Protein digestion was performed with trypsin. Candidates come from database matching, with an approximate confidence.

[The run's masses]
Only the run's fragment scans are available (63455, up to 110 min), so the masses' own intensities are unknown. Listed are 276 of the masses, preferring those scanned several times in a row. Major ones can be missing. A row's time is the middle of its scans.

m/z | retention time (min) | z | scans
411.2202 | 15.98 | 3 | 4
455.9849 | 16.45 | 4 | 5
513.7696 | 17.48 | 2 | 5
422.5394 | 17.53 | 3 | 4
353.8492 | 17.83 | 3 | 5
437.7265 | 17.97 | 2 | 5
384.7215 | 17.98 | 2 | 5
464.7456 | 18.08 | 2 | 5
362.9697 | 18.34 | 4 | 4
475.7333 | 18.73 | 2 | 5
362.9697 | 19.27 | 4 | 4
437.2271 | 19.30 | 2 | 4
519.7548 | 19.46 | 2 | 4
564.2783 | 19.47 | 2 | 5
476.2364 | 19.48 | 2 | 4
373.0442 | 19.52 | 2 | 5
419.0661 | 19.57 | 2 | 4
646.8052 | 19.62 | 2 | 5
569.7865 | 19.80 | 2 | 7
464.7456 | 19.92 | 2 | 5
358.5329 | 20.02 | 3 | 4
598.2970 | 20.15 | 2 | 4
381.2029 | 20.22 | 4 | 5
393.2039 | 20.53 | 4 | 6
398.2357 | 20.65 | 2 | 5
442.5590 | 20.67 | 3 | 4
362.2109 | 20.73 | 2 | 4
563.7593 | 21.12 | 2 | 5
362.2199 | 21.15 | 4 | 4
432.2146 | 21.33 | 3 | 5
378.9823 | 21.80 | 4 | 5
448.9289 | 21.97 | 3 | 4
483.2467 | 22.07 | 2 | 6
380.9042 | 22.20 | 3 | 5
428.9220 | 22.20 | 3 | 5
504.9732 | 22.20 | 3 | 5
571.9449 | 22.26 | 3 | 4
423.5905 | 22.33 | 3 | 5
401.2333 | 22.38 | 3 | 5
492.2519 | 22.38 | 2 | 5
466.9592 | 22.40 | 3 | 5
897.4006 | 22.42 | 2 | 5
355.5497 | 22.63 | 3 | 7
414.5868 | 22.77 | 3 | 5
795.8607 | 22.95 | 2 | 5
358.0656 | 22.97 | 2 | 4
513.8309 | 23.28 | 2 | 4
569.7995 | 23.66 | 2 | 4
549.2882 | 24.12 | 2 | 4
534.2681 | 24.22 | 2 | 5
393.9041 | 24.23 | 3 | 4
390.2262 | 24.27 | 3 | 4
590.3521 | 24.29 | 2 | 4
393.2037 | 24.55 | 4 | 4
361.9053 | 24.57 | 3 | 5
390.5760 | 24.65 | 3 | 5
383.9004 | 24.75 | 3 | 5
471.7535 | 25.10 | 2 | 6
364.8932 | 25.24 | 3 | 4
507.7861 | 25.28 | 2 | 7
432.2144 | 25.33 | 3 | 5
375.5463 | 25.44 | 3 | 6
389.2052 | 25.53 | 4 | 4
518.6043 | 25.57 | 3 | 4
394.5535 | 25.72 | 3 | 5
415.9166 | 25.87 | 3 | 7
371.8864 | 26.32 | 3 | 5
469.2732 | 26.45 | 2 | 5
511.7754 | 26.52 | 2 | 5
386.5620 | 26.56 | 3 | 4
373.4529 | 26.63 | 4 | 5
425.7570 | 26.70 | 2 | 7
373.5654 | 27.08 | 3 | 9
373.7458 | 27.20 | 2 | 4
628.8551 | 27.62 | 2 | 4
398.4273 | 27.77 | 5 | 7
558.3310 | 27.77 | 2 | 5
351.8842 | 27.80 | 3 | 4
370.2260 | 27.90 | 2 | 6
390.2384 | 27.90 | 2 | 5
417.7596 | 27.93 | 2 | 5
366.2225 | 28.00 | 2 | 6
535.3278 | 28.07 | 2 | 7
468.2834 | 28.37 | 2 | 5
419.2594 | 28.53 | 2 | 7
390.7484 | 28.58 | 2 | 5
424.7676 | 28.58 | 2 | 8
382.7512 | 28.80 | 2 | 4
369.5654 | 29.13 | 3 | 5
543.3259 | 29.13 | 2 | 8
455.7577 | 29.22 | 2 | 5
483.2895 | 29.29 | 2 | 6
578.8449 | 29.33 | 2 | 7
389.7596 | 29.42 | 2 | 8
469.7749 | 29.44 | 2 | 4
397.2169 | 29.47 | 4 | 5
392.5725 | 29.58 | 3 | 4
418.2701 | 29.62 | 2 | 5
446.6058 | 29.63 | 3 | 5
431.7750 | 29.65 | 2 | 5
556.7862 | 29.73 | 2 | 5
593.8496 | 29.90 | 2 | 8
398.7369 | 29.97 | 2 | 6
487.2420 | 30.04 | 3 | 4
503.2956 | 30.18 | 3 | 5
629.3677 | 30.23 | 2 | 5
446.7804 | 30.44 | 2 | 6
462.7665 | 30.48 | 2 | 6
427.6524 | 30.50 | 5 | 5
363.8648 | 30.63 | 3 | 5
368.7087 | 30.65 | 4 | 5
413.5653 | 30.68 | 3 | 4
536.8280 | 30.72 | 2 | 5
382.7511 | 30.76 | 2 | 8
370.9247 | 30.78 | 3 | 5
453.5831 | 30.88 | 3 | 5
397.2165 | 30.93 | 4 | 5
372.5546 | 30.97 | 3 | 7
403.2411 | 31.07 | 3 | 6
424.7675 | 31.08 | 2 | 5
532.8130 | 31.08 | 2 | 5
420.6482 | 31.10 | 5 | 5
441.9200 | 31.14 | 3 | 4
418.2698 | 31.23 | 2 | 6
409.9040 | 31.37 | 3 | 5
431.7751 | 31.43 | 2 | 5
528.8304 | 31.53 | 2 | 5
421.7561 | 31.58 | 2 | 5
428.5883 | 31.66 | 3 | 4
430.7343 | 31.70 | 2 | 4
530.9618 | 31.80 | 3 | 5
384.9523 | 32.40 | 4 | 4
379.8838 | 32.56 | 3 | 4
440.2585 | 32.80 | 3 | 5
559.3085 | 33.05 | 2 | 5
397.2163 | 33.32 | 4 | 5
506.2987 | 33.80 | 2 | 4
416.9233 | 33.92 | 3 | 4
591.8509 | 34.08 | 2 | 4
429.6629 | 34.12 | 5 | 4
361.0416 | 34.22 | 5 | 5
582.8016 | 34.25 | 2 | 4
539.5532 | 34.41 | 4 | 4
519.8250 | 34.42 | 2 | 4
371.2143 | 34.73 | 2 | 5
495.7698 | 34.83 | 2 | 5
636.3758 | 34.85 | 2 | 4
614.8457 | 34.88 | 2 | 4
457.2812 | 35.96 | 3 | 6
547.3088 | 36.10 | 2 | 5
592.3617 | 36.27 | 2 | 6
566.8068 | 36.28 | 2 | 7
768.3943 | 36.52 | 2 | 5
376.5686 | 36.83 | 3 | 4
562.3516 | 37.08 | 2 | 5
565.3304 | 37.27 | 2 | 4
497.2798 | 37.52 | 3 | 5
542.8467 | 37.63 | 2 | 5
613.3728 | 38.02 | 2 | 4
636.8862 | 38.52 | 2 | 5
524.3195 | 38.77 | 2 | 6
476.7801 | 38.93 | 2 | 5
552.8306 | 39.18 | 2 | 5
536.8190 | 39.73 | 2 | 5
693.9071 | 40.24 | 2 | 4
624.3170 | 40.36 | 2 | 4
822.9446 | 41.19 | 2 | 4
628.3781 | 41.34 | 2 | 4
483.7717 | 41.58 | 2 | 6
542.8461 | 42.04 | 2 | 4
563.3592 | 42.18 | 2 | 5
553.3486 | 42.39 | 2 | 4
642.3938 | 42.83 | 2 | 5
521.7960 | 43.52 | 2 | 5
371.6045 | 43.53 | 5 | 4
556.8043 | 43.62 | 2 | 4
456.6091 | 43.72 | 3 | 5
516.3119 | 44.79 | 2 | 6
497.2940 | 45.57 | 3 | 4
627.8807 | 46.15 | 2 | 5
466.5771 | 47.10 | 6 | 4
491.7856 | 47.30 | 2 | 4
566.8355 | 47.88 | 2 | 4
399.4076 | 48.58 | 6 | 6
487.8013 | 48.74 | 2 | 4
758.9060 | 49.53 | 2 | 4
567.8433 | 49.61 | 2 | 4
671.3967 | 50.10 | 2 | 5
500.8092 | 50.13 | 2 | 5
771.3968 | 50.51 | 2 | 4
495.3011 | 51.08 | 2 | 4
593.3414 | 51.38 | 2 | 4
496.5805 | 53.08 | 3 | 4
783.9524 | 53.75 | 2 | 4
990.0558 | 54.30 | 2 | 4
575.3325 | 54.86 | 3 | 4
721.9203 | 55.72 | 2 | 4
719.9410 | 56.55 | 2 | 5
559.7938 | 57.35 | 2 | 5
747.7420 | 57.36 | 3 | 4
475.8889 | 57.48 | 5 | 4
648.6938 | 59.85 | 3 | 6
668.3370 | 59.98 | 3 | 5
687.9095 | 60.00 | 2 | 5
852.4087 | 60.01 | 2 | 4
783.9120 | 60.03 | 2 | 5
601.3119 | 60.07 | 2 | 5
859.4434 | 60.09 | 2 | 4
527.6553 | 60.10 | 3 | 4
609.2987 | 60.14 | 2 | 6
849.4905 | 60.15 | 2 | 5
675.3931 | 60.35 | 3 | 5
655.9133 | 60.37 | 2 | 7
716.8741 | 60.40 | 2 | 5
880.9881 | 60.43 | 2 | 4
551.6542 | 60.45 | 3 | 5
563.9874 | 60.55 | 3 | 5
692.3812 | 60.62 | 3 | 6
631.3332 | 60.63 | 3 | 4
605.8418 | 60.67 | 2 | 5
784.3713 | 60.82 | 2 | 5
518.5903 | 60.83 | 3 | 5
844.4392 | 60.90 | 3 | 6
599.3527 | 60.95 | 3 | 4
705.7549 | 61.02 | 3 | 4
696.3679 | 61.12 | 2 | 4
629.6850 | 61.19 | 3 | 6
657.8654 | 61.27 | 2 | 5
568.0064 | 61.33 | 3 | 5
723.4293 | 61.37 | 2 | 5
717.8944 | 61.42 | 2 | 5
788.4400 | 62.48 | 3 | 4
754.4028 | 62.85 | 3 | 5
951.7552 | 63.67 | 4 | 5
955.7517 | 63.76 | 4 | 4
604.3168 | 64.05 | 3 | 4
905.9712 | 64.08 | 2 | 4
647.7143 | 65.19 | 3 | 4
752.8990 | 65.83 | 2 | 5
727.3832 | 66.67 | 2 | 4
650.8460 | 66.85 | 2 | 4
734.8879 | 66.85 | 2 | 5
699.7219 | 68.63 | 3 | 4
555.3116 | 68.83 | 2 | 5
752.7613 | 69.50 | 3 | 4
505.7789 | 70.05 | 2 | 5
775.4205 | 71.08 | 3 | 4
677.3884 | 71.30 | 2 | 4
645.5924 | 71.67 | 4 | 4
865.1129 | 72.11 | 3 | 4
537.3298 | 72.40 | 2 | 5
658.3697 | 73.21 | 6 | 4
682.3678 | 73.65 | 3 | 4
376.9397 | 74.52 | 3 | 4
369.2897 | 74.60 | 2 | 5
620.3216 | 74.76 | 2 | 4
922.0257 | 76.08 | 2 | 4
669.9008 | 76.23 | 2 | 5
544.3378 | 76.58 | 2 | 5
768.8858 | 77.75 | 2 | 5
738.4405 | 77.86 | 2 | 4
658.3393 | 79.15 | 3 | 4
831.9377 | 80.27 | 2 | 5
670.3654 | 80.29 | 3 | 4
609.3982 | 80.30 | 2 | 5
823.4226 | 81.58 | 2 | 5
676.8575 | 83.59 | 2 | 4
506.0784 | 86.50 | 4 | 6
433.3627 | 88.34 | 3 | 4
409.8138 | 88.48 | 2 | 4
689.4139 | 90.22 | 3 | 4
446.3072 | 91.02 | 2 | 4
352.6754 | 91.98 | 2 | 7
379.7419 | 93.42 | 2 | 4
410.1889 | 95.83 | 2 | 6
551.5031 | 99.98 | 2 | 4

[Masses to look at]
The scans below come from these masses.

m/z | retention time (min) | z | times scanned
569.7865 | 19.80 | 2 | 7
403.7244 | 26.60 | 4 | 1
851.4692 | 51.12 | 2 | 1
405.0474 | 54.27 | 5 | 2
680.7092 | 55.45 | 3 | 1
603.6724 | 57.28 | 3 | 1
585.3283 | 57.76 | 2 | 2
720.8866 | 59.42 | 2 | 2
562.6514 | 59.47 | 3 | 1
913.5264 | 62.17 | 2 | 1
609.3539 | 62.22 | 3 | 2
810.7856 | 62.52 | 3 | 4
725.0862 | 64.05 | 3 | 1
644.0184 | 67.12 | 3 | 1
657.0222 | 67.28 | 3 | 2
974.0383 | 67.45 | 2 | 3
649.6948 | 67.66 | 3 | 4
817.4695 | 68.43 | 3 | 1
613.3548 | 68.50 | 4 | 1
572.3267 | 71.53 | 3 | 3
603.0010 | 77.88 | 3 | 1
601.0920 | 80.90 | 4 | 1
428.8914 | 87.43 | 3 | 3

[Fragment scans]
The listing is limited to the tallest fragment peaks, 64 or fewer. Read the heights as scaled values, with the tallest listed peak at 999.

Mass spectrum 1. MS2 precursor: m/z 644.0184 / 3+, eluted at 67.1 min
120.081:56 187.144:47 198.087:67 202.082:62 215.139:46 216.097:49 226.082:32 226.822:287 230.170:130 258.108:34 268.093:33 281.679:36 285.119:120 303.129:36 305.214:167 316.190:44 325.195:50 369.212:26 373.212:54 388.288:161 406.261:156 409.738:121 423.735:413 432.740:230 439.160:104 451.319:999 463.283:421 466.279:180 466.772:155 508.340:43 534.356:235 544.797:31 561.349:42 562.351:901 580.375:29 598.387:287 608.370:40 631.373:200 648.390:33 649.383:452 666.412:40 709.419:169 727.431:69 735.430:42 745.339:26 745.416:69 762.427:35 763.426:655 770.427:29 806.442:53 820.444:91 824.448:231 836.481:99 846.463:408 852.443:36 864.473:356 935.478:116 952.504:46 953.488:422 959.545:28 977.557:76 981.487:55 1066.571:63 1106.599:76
Suggested sequence: [TMTpro]-TGVSNTLEN[Ammonia-loss]EFK[TMTpro]
Certainty: 90%
Annotation:
451.319	y1
598.387	y2
727.431	y3
824.448	y4
953.488	y5
1066.571	y6
406.261	b1
463.283	b2
562.351	b3
649.383	b4
763.426	b5
864.473	b6
977.557	b7
1106.599	b8
580.375	y2-H2O
709.419	y3-H2O
806.442	y4-H2O
935.478	y5-H2O
631.373	b4-H2O
745.416	b5-H2O
846.463	b6-H2O
959.545	b7-H2O
534.356	a3
735.430	a5
836.481	a6
187.144	internal TL-CO
198.087	internal NT-H2O
202.082	internal SN
215.139	internal TL
216.097	internal NT
285.119	internal SNT-H2O
303.129	internal SNT
120.081	imm. F
305.214	cleaved tag

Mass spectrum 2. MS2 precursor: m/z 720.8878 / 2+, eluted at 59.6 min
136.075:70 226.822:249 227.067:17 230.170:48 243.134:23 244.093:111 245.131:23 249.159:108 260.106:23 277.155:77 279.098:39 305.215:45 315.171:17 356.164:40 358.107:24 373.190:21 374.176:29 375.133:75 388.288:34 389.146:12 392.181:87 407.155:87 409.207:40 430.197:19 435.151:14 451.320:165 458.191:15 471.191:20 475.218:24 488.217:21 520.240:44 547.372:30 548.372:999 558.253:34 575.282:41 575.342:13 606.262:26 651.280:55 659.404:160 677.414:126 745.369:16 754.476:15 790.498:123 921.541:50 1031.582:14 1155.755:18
Suggested sequence: LYDQMLEPK[TMTpro]
Certainty: 99%
Annotation:
451.320	y1
548.372	y2
677.414	y3
790.498	y4
921.541	y5
277.155	b2
392.181	b3
520.240	b4
651.280	b5
659.404	y3-H2O
1031.582	y6-H2O
249.159	a2
243.134	internal LE
244.093	internal DQ
245.131	internal ML
260.106	internal QM
279.098	internal YD
356.164	internal MLE-H2O
373.190	internal QML
374.176	internal MLE
375.133	internal DQM
407.155	internal YDQ
488.217	internal DQML
136.075	imm. Y
305.215	cleaved tag

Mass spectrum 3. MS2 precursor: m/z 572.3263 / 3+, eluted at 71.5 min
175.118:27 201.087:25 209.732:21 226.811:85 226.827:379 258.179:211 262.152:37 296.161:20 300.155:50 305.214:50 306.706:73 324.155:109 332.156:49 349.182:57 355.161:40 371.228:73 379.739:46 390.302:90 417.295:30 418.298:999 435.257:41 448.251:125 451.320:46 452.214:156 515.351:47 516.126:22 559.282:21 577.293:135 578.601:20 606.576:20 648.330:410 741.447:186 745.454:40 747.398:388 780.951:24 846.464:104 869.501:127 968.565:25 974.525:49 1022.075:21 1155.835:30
Suggested sequence: [TMTpro]-LPPEQVVAEVSSR
Certainty: 99%
Annotation:
175.118	y1
262.152	y2
349.182	y3
448.251	y4
577.293	y5
648.330	y6
747.398	y7
846.464	y8
974.525	y9
418.298	b1
515.351	b2
741.447	b4
869.501	b5
968.565	b6
332.156	y3-NH3
559.282	y5-H2O
390.302	a1
201.087	internal AE
300.155	internal VAE
324.155	internal PPE
355.161	internal PEQ
452.214	internal PPEQ
305.214	cleaved tag

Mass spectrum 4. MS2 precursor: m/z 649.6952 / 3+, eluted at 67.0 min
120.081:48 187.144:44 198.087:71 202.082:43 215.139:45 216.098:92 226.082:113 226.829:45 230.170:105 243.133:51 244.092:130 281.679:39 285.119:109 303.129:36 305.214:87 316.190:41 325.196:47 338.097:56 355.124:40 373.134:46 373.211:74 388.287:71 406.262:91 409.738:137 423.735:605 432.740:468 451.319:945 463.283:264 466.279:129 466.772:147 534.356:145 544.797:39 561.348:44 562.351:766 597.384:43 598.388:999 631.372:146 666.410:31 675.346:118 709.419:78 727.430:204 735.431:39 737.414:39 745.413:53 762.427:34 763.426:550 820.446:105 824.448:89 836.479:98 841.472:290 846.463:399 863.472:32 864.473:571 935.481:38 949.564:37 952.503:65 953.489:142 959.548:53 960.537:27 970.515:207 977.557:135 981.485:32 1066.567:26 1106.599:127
Against scan 1, the neutral mass is about 17.03 Da heavier. Shared peaks include scan 1's b3, b5, b6, b7, b8, y1, y2 and y3. Shifted by that mass: that scan's y4 to 841.472, y5 to 970.515.
Suggested sequence: [TMTpro]-TGVSNTLENEFK[TMTpro]
Certainty: 99%
Annotation:
451.319	y1
598.388	y2
727.430	y3
841.472	y4
970.515	y5
406.262	b1
463.283	b2
562.351	b3
763.426	b5
864.473	b6
977.557	b7
1106.599	b8
709.419	y3-H2O
824.448	y4-NH3
952.503	y5-H2O
953.489	y5-NH3
1066.567	y6-NH3
631.372	b4-H2O
745.413	b5-H2O
846.463	b6-H2O
959.548	b7-H2O
960.537	b7-NH3
534.356	a3
735.431	a5
836.479	a6
949.564	a7
187.144	internal TL-CO
198.087	internal NT-H2O
202.082	internal SN
215.139	internal TL
216.098	internal NT
226.082	internal EN-H2O
243.133	internal LE
244.092	internal EN
285.119	internal SNT-H2O
303.129	internal SNT
355.124	internal ENE-H2O
373.134	internal ENE
120.081	imm. F
305.214	cleaved tag

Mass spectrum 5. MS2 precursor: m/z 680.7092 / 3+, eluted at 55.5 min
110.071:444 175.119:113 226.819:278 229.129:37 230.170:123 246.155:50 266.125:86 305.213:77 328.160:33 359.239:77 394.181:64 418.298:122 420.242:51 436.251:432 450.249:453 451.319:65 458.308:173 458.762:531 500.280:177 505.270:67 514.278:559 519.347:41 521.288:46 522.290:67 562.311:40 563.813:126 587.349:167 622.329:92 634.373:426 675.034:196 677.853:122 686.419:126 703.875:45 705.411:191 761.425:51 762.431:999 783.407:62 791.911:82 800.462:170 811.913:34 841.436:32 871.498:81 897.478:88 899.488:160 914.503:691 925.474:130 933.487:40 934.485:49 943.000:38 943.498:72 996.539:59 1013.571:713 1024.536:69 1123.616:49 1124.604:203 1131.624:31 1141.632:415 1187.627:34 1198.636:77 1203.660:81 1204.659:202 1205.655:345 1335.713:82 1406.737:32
Suggested sequence: [TMTpro]-LTDAGHQVNNVEVIAR
Certainty: 99%
Annotation:
175.119	y1
246.155	y2
359.239	y3
458.308	y4
587.349	y5
686.419	y6
800.462	y7
914.503	y8
1013.571	y9
1141.632	y10
1335.713	y12
1406.737	y13
703.875	y13²⁺
811.913	y15²⁺
418.298	b1
519.347	b2
634.373	b3
705.411	b4
762.431	b5
899.488	b6
450.249	b6²⁺
514.278	b7²⁺
563.813	b8²⁺
677.853	b10²⁺
791.911	b12²⁺
841.436	b13²⁺
229.129	y2-NH3
897.478	y8-NH3
996.539	y9-NH3
1123.616	y10-H2O
1124.604	y10-NH3
562.311	y10-H2O²⁺
505.270	b7-H2O²⁺
871.498	a6
675.034	prec-NH3³⁺
266.125	internal HQ
328.160	internal VNN
394.181	internal AGHQ
110.071	imm. H
305.213	cleaved tag

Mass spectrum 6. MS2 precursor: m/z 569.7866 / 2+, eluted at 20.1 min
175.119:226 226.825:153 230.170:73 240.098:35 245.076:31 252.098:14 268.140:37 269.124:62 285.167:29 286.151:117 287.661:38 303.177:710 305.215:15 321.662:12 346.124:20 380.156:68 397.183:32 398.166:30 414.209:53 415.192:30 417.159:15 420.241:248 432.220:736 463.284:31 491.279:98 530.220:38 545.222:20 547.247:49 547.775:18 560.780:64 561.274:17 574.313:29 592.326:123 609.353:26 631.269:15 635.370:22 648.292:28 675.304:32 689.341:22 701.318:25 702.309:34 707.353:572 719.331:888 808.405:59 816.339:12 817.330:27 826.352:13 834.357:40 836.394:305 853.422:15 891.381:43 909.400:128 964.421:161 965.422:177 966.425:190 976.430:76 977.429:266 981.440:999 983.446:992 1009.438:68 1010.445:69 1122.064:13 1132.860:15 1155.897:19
Suggested sequence: [TMTpro]-DATDEQR
Certainty: 99%
Annotation:
175.119	y1
303.177	y2
432.220	y3
547.247	y4
648.292	y5
719.331	y6
420.241	b1
491.279	b2
592.326	b3
707.353	b4
836.394	b5
285.167	y2-H2O
286.151	y2-NH3
414.209	y3-H2O
415.192	y3-NH3
530.220	y4-NH3
631.269	y5-NH3
701.318	y6-H2O
702.309	y6-NH3
574.313	b3-H2O
689.341	b4-H2O
463.284	a2
808.405	a5
560.780	prec-H2O²⁺
561.274	prec-NH3²⁺
245.076	internal DE
346.124	internal TDE
417.159	internal ATDE
305.215	cleaved tag

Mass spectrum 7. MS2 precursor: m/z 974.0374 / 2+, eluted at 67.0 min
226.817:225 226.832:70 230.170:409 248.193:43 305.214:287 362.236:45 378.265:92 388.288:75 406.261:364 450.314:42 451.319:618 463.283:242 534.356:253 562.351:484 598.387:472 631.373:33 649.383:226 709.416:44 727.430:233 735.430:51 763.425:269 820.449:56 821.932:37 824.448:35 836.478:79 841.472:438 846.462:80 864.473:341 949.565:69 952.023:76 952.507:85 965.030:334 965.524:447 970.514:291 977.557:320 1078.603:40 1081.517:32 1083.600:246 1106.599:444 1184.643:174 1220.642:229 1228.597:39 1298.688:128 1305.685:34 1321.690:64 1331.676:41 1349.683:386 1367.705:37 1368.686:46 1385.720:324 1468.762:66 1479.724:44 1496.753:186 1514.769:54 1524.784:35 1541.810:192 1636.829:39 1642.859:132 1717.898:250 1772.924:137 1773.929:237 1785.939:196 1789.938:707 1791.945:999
Same neutral mass as scan 4, in a different charge state and at about the same time. The peaks in common include scan 4's b6, b7, b8, y1, y2, y3, y4 and y5.
Suggested sequence: [TMTpro]-TGVSNTLENEFK[TMTpro]
Certainty: 99%
Annotation:
451.319	y1
598.387	y2
727.430	y3
841.472	y4
970.514	y5
1083.600	y6
1184.643	y7
1298.688	y8
1385.720	y9
1541.810	y11
406.261	b1
463.283	b2
562.351	b3
649.383	b4
763.425	b5
864.473	b6
977.557	b7
1106.599	b8
1220.642	b9
1349.683	b10
1496.753	b11
709.416	y3-H2O
824.448	y4-NH3
952.507	y5-H2O
1367.705	y9-H2O
1368.686	y9-NH3
1524.784	y11-NH3
631.373	b4-H2O
846.462	b6-H2O
1331.676	b10-H2O
1479.724	b11-NH3
378.265	a1
534.356	a3
735.430	a5
836.478	a6
949.565	a7
1078.603	a8
1321.690	a10
1468.762	a11
965.030	prec-H2O²⁺
965.524	prec-NH3²⁺
305.214	cleaved tag

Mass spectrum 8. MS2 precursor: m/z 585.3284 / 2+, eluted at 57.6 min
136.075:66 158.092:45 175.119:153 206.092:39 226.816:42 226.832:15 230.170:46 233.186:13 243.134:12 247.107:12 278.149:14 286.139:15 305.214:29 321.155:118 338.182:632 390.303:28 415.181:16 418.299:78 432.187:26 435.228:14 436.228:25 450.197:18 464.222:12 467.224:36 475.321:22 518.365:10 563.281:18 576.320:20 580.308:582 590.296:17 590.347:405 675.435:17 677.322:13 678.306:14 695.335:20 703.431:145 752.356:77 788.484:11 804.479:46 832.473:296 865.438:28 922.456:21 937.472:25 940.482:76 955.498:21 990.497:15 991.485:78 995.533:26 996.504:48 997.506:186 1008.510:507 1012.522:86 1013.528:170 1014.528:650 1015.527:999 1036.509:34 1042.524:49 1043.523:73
Suggested sequence: [TMTpro]-LGDIEYR
Certainty: 99%
Annotation:
175.119	y1
338.182	y2
467.224	y3
580.308	y4
695.335	y5
752.356	y6
418.299	b1
475.321	b2
590.347	b3
703.431	b4
832.473	b5
995.533	b6
158.092	y1-NH3
321.155	y2-NH3
450.197	y3-NH3
563.281	y4-NH3
677.322	y5-H2O
678.306	y5-NH3
390.303	a1
675.435	a4
804.479	a5
576.320	prec-H2O²⁺
243.134	internal IE
286.139	internal GDI
415.181	internal GDIE
136.075	imm. Y
305.214	cleaved tag

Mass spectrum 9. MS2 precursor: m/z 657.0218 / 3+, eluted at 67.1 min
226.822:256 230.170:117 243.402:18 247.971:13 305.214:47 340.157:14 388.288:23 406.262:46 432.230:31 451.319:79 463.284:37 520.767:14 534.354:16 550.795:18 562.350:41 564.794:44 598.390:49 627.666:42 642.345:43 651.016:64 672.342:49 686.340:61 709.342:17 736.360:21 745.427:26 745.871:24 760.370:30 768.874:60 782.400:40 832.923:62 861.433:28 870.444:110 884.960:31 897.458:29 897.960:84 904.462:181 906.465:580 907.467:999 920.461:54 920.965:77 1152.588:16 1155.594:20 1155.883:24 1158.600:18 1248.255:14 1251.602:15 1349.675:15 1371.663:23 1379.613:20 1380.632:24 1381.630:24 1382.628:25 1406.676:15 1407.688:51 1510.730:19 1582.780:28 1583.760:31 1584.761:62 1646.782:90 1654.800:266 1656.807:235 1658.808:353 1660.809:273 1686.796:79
Suggested sequence: [TMTpro]-TGVSNTLENEFK[TMTpro], carrying a sodium ion in place of a proton (+21.982 Da) at an undetermined site
Certainty: 30%
Annotation:
451.319	y1
598.390	y2
1407.688	y9
782.400	y11²⁺
406.262	b1
463.284	b2
562.350	b3
1371.663	b10
534.354	a3
651.016	prec-H2O³⁺
305.214	cleaved tag

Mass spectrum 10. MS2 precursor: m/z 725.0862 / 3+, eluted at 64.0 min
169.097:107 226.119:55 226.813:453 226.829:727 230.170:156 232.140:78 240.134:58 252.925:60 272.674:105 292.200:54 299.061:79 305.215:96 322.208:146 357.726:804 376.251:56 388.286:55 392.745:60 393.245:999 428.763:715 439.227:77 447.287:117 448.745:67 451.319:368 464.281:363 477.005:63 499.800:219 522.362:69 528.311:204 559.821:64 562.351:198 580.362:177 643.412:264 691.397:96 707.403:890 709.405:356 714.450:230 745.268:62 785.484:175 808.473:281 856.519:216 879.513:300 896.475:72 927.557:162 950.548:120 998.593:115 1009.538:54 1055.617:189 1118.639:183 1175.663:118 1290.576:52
Suggested sequence: [TMTpro]-AAPVAAAAAGPAAAVEEK[TMTpro]
Certainty: 99%
Annotation:
451.319	y1
580.362	y2
709.405	y3
808.473	y4
879.513	y5
950.548	y6
1118.639	y8
559.821	y8²⁺
1175.663	y9
376.251	b1
447.287	b2
643.412	b4
714.450	b5
785.484	b6
856.519	b7
927.557	b8
998.593	b9
1055.617	b10
562.351	y2-H2O
691.397	y3-H2O
226.119	internal AGP
240.134	internal PAA
305.215	cleaved tag

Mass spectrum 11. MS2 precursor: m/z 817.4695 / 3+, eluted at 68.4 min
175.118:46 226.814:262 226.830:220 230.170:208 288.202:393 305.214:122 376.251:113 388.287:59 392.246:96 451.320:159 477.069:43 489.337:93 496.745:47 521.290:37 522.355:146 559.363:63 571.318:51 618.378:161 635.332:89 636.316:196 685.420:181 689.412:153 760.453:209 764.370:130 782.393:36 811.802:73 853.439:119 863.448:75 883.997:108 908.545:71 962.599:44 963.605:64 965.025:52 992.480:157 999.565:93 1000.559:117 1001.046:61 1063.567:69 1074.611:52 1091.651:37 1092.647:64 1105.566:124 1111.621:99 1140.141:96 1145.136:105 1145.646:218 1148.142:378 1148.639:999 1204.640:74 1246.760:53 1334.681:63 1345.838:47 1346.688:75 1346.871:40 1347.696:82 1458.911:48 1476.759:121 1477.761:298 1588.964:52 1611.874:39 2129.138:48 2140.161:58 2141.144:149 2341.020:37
Suggested sequence: [TMTpro]-SEDQVELVEK[TMTpro]YAK[TMTpro]
Certainty: 99%
Annotation:
451.320	y1
522.355	y2
685.420	y3
559.363	y4²⁺
1246.760	y5
1345.838	y6
1458.911	y7
392.246	b1
521.290	b2
636.316	b3
764.370	b4
863.448	b5
992.480	b6
1105.566	b7
1204.640	b8
965.025	b11²⁺
1000.559	b12²⁺
811.802	prec-NH3³⁺
305.214	cleaved tag

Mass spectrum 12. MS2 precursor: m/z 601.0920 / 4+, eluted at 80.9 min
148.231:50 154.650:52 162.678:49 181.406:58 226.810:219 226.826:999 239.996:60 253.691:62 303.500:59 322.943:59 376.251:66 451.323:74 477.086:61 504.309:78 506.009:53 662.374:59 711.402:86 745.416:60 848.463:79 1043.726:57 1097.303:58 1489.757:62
Suggested sequence: no confident match

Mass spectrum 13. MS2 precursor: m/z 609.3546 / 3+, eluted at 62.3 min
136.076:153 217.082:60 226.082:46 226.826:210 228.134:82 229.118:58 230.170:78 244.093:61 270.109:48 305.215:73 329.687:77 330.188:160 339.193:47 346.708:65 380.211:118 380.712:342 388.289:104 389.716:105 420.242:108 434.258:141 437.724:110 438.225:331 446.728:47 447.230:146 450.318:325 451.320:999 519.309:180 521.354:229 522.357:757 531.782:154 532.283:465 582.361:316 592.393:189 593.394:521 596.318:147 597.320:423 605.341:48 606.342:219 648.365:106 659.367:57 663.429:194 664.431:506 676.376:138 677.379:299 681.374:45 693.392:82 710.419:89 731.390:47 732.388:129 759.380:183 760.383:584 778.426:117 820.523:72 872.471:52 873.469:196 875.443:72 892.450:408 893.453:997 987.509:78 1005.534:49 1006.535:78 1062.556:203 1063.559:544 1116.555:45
Suggested sequence: [TMTpro]-DVSATDLGVAAAK[TMTpro]
Certainty: 99%
Annotation:
451.320	y1
522.357	y2
593.394	y3
664.431	y4
820.523	y6
420.242	b1
519.309	b2
606.342	b3
677.379	b4
778.426	b5
893.453	b6
1006.535	b7
1063.559	b8
659.367	b4-H2O
875.443	b6-H2O
217.082	internal TD
228.134	internal GVA
229.118	internal DL
305.215	cleaved tag
Looks chimeric with: [TMTpro]-EYYLNEQMK[TMTpro], 3+, precursor 609.33. Ions: y2 582.361, b2 597.320, y3 710.419, b3 760.383, b4 873.469, b5 987.509, b6 1116.555

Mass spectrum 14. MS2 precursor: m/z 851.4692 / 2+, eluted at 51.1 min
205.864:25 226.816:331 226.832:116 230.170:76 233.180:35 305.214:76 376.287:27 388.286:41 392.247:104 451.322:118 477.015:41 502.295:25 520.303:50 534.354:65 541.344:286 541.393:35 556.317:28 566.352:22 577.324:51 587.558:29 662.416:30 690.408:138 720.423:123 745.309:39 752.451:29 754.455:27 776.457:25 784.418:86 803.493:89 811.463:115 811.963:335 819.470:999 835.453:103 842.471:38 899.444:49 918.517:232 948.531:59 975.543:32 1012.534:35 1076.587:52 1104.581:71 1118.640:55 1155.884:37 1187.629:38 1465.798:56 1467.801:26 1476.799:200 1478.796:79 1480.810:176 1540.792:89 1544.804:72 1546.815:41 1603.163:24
Suggested sequence: [TMTpro]-SQGLIDGEM[Oxidation]K[TMTpro]
Certainty: 99%
Annotation:
451.322	y1
784.418	y4
899.444	y5
1012.534	y6
392.247	b1
520.303	b2
577.324	b3
690.408	b4
803.493	b5
918.517	b6
975.543	b7
1104.581	b8
534.354	y2-CH4SO
720.423	y4-CH4SO
948.531	y6-CH4SO
1118.640	y8-CH4SO
502.295	b2-H2O
662.416	a4
1076.587	a8
819.470	prec-CH4SO²⁺
842.471	prec-H2O²⁺
305.214	cleaved tag

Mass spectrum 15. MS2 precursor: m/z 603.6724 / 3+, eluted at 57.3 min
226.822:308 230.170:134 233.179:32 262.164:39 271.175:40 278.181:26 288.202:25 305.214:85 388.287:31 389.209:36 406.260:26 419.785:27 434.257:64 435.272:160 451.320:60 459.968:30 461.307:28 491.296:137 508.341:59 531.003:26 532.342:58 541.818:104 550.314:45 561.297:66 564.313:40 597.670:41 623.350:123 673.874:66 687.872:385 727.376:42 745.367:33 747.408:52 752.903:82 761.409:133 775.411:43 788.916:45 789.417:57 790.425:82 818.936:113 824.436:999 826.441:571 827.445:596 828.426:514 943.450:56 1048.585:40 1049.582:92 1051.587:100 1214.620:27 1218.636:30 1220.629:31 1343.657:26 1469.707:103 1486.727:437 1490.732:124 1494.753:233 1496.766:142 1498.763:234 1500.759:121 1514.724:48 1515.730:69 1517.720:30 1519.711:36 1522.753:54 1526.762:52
Suggested sequence: [TMTpro]-EK[TMTpro]DTYEFIR
Certainty: 99%
Annotation:
288.202	y2
435.272	y3
564.313	y4
727.376	y5
828.426	y6
943.450	y7
434.257	b1
491.296	b3²⁺
541.818	b4²⁺
623.350	b5²⁺
687.872	b6²⁺
761.409	b7²⁺
271.175	y2-NH3
406.260	a1
597.670	prec-H2O³⁺
305.214	cleaved tag

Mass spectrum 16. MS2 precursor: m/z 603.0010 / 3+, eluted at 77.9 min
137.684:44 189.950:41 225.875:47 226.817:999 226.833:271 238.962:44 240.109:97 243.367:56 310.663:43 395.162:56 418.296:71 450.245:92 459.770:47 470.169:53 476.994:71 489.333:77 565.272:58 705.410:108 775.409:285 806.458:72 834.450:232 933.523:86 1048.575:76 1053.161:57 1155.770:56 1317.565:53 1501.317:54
Suggested sequence: [TMTpro]-IASQ[Deamidated]EVVPLDQFR
Certainty: 98%
Annotation:
450.245	y3
565.272	y4
775.409	y6
418.296	b1
489.333	b2
705.410	b4
834.450	b5
933.523	b6
806.458	a5

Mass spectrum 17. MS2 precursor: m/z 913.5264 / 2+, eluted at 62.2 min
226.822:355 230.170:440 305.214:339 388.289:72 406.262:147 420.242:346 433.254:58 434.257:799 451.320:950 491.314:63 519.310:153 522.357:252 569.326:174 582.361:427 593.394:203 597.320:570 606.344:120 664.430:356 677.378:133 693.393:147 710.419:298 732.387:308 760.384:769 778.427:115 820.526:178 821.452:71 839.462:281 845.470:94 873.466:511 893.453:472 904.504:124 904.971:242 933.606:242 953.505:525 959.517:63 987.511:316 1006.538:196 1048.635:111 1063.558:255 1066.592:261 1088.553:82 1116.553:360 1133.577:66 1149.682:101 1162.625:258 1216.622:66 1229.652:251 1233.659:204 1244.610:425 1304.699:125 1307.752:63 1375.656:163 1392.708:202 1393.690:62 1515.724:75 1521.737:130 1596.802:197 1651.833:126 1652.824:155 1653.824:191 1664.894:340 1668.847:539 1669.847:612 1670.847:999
The same neutral mass as scan 13, at another charge and at about the same time. Recurring here: scan 13's b6, b7, b8, y1, y2, y3, y4 and y6.
Suggested sequence: [TMTpro]-DVSATDLGVAAAK[TMTpro]
Certainty: 99%
Annotation:
451.320	y1
522.357	y2
593.394	y3
664.430	y4
820.526	y6
933.606	y7
1048.635	y8
1149.682	y9
1307.752	y11
420.242	b1
519.310	b2
606.344	b3
677.378	b4
778.427	b5
893.453	b6
1006.538	b7
1063.558	b8
1162.625	b9
1233.659	b10
1304.699	b11
491.314	a2
305.214	cleaved tag
Looks chimeric with: [TMTpro]-EYYLNEQMK[TMTpro], 2+, precursor 913.49. Ions: y2 582.361, b2 597.320, y3 710.419, b3 760.384, y4 839.462, b4 873.466, y5 953.505, b5 987.511, y6 1066.592, b6 1116.553, y7 1229.652, b7 1244.610, b8 1375.656, y8 1392.708

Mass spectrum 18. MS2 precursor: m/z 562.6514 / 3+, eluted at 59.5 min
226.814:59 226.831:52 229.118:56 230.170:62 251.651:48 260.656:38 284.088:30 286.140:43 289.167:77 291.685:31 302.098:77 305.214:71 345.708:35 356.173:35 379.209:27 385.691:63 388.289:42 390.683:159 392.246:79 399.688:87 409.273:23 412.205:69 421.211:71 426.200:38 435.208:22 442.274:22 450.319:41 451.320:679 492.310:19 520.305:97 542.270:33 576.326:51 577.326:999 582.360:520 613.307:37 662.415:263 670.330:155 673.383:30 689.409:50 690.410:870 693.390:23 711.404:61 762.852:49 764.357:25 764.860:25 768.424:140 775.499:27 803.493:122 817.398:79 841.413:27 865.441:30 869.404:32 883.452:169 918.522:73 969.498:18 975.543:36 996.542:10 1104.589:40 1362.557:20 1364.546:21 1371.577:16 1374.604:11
Relative to scan 14, this peptide measures about 15.99 Da lighter. The peaks in common include scan 14's b2, b3, b4, b5, b6, b7, b8 and y1. Shifted by that mass: that scan's y4 to 768.424, y5 to 883.452, y6 to 996.542.
Suggested sequence: [TMTpro]-SQGLIDGEMK[TMTpro]
Certainty: 99%
Annotation:
451.320	y1
582.360	y2
291.685	y2²⁺
711.404	y3
768.424	y4
883.452	y5
996.542	y6
392.246	b1
520.305	b2
577.326	b3
690.410	b4
803.493	b5
918.522	b6
975.543	b7
1104.589	b8
693.390	y3-H2O
865.441	y5-H2O
673.383	b4-NH3
492.310	a2
662.415	a4
775.499	a5
229.118	internal ID
284.088	internal DGE-H2O
286.140	internal IDG
302.098	internal DGE
305.214	cleaved tag

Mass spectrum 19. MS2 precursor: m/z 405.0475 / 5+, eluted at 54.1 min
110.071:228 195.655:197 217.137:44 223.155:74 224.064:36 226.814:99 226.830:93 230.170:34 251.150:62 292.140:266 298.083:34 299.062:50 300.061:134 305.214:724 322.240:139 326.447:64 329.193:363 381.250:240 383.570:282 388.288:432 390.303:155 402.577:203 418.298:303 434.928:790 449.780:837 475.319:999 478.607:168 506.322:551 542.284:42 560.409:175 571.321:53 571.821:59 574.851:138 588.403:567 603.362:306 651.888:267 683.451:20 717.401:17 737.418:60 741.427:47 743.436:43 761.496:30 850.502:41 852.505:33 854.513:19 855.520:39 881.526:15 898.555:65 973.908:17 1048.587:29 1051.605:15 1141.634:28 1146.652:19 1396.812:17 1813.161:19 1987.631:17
Suggested sequence: [TMTpro]-IGIMPGHIHK[TMTpro]PGR
Certainty: 99%
Annotation:
329.193	y3
761.496	y4
381.250	y4²⁺
898.555	y5
449.780	y5²⁺
506.322	y6²⁺
574.851	y7²⁺
383.570	y7³⁺
603.362	y8²⁺
402.577	y8³⁺
651.888	y9²⁺
434.928	y9³⁺
717.401	y10²⁺
478.607	y10³⁺
418.298	b1
475.319	b2
588.403	b3
881.526	y5-NH3
390.303	a1
560.409	a3
223.155	internal HI-CO
251.150	internal HI
292.140	internal PGH
542.284	internal PGHIH
683.451	internal IHK[TMTpro]
110.071	imm. H
305.214	cleaved tag

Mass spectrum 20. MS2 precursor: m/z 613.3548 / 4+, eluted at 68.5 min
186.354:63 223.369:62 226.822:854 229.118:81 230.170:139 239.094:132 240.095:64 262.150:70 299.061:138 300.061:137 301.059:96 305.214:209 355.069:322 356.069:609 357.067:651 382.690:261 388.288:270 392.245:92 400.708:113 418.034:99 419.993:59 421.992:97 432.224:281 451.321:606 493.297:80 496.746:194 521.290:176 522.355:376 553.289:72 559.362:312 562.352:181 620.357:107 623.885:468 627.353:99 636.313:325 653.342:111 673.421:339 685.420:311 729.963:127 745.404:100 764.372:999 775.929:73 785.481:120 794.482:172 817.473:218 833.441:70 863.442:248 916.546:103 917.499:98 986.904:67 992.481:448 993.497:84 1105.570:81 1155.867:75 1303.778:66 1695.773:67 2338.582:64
Same neutral mass as scan 11, at another charge and at about the same time. The peaks in common include that scan's b4, b5, b6, b7, y1, y2, y3 and y4²⁺.
Suggested sequence: [TMTpro]-SEDQVELVEK[TMTpro]YAK[TMTpro]
Certainty: 99%
Annotation:
451.321	y1
522.355	y2
685.420	y3
559.362	y4²⁺
623.885	y5²⁺
673.421	y6²⁺
729.963	y7²⁺
794.482	y8²⁺
392.245	b1
521.290	b2
636.313	b3
764.372	b4
863.442	b5
992.481	b6
1105.570	b7
785.481	y8-H2O²⁺
493.297	a2
817.473	prec³⁺
229.118	internal VE
562.352	internal EK[TMTpro]
305.214	cleaved tag

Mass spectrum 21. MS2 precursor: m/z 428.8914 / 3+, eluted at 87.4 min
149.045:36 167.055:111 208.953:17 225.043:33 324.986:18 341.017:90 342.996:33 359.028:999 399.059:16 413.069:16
Suggested sequence: no reliable match

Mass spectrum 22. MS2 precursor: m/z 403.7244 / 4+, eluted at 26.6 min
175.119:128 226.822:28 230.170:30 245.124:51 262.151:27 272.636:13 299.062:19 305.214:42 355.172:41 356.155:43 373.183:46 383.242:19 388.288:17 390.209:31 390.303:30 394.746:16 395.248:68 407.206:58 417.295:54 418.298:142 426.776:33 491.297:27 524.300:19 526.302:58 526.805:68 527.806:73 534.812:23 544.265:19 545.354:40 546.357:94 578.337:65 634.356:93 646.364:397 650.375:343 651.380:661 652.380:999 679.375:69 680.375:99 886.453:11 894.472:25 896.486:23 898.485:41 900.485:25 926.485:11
Suggested sequence: [TMTpro]-DK[TMTpro]ESHTMR
Certainty: 90%
Annotation:
175.119	y1
407.206	y3
544.265	y4
272.636	y4²⁺
426.776	b2²⁺
491.297	b3²⁺
534.812	b4²⁺
526.302	b4-NH3²⁺
305.214	cleaved tag
526.805	b4-NH3²⁺ 13C

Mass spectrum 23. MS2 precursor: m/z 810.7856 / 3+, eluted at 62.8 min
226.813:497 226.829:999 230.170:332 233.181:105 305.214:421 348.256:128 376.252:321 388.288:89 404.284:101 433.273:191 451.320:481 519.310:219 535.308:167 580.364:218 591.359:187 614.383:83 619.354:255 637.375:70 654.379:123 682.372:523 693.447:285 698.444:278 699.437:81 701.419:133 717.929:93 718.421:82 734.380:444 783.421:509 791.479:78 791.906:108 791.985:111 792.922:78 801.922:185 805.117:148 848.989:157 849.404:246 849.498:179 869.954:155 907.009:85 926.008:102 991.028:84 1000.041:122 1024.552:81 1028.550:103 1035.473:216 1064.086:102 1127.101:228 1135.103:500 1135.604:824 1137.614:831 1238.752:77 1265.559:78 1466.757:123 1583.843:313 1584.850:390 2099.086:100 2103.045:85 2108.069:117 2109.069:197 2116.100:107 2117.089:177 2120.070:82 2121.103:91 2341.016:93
Suggested sequence: [TMTpro]-AGWN[Deamidated]DADK[TMTpro]NGVLEK[TMTpro]
Certainty: 99%
Annotation:
451.320	y1
580.364	y2
693.447	y3
698.444	y7²⁺
791.479	y9²⁺
848.989	y10²⁺
376.252	b1
433.273	b2
619.354	b3
734.380	b4
849.404	b5
1035.473	b7
991.028	y12-NH3²⁺
348.256	a1
591.359	a3
805.117	prec-NH3³⁺
305.214	cleaved tag
791.985	y9²⁺ 13C
849.498	y10²⁺ 13C

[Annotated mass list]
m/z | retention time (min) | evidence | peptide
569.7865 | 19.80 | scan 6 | [TMTpro]-DATDEQR
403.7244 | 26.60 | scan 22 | [TMTpro]-DK[TMTpro]ESHTMR
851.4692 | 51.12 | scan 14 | [TMTpro]-SQGLIDGEM[Oxidation]K[TMTpro]
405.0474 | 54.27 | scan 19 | [TMTpro]-IGIMPGHIHK[TMTpro]PGR
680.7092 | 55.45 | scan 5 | [TMTpro]-LTDAGHQVNNVEVIAR
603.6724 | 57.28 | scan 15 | [TMTpro]-EK[TMTpro]DTYEFIR
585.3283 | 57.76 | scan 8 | [TMTpro]-LGDIEYR
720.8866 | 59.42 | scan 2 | LYDQMLEPK[TMTpro]
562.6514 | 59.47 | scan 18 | [TMTpro]-SQGLIDGEMK[TMTpro]
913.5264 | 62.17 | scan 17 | [TMTpro]-DVSATDLGVAAAK[TMTpro]
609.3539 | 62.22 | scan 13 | [TMTpro]-DVSATDLGVAAAK[TMTpro]
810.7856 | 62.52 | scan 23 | [TMTpro]-AGWN[Deamidated]DADK[TMTpro]NGVLEK[TMTpro]
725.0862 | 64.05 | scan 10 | [TMTpro]-AAPVAAAAAGPAAAVEEK[TMTpro]
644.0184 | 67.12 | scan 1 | [TMTpro]-TGVSNTLEN[Ammonia-loss]EFK[TMTpro]
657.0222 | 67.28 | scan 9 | [TMTpro]-TGVSNTLENEFK[TMTpro] + a sodium ion in place of a proton (+21.982 Da) (site open) (only a guess)
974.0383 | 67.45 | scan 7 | [TMTpro]-TGVSNTLENEFK[TMTpro]
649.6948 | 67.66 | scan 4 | [TMTpro]-TGVSNTLENEFK[TMTpro]
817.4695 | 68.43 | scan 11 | [TMTpro]-SEDQVELVEK[TMTpro]YAK[TMTpro]
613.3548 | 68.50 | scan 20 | [TMTpro]-SEDQVELVEK[TMTpro]YAK[TMTpro]
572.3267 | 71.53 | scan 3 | [TMTpro]-LPPEQVVAEVSSR
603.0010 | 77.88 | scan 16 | [TMTpro]-IASQ[Deamidated]EVVPLDQFR
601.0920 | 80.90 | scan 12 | not assigned
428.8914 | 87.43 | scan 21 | not assigned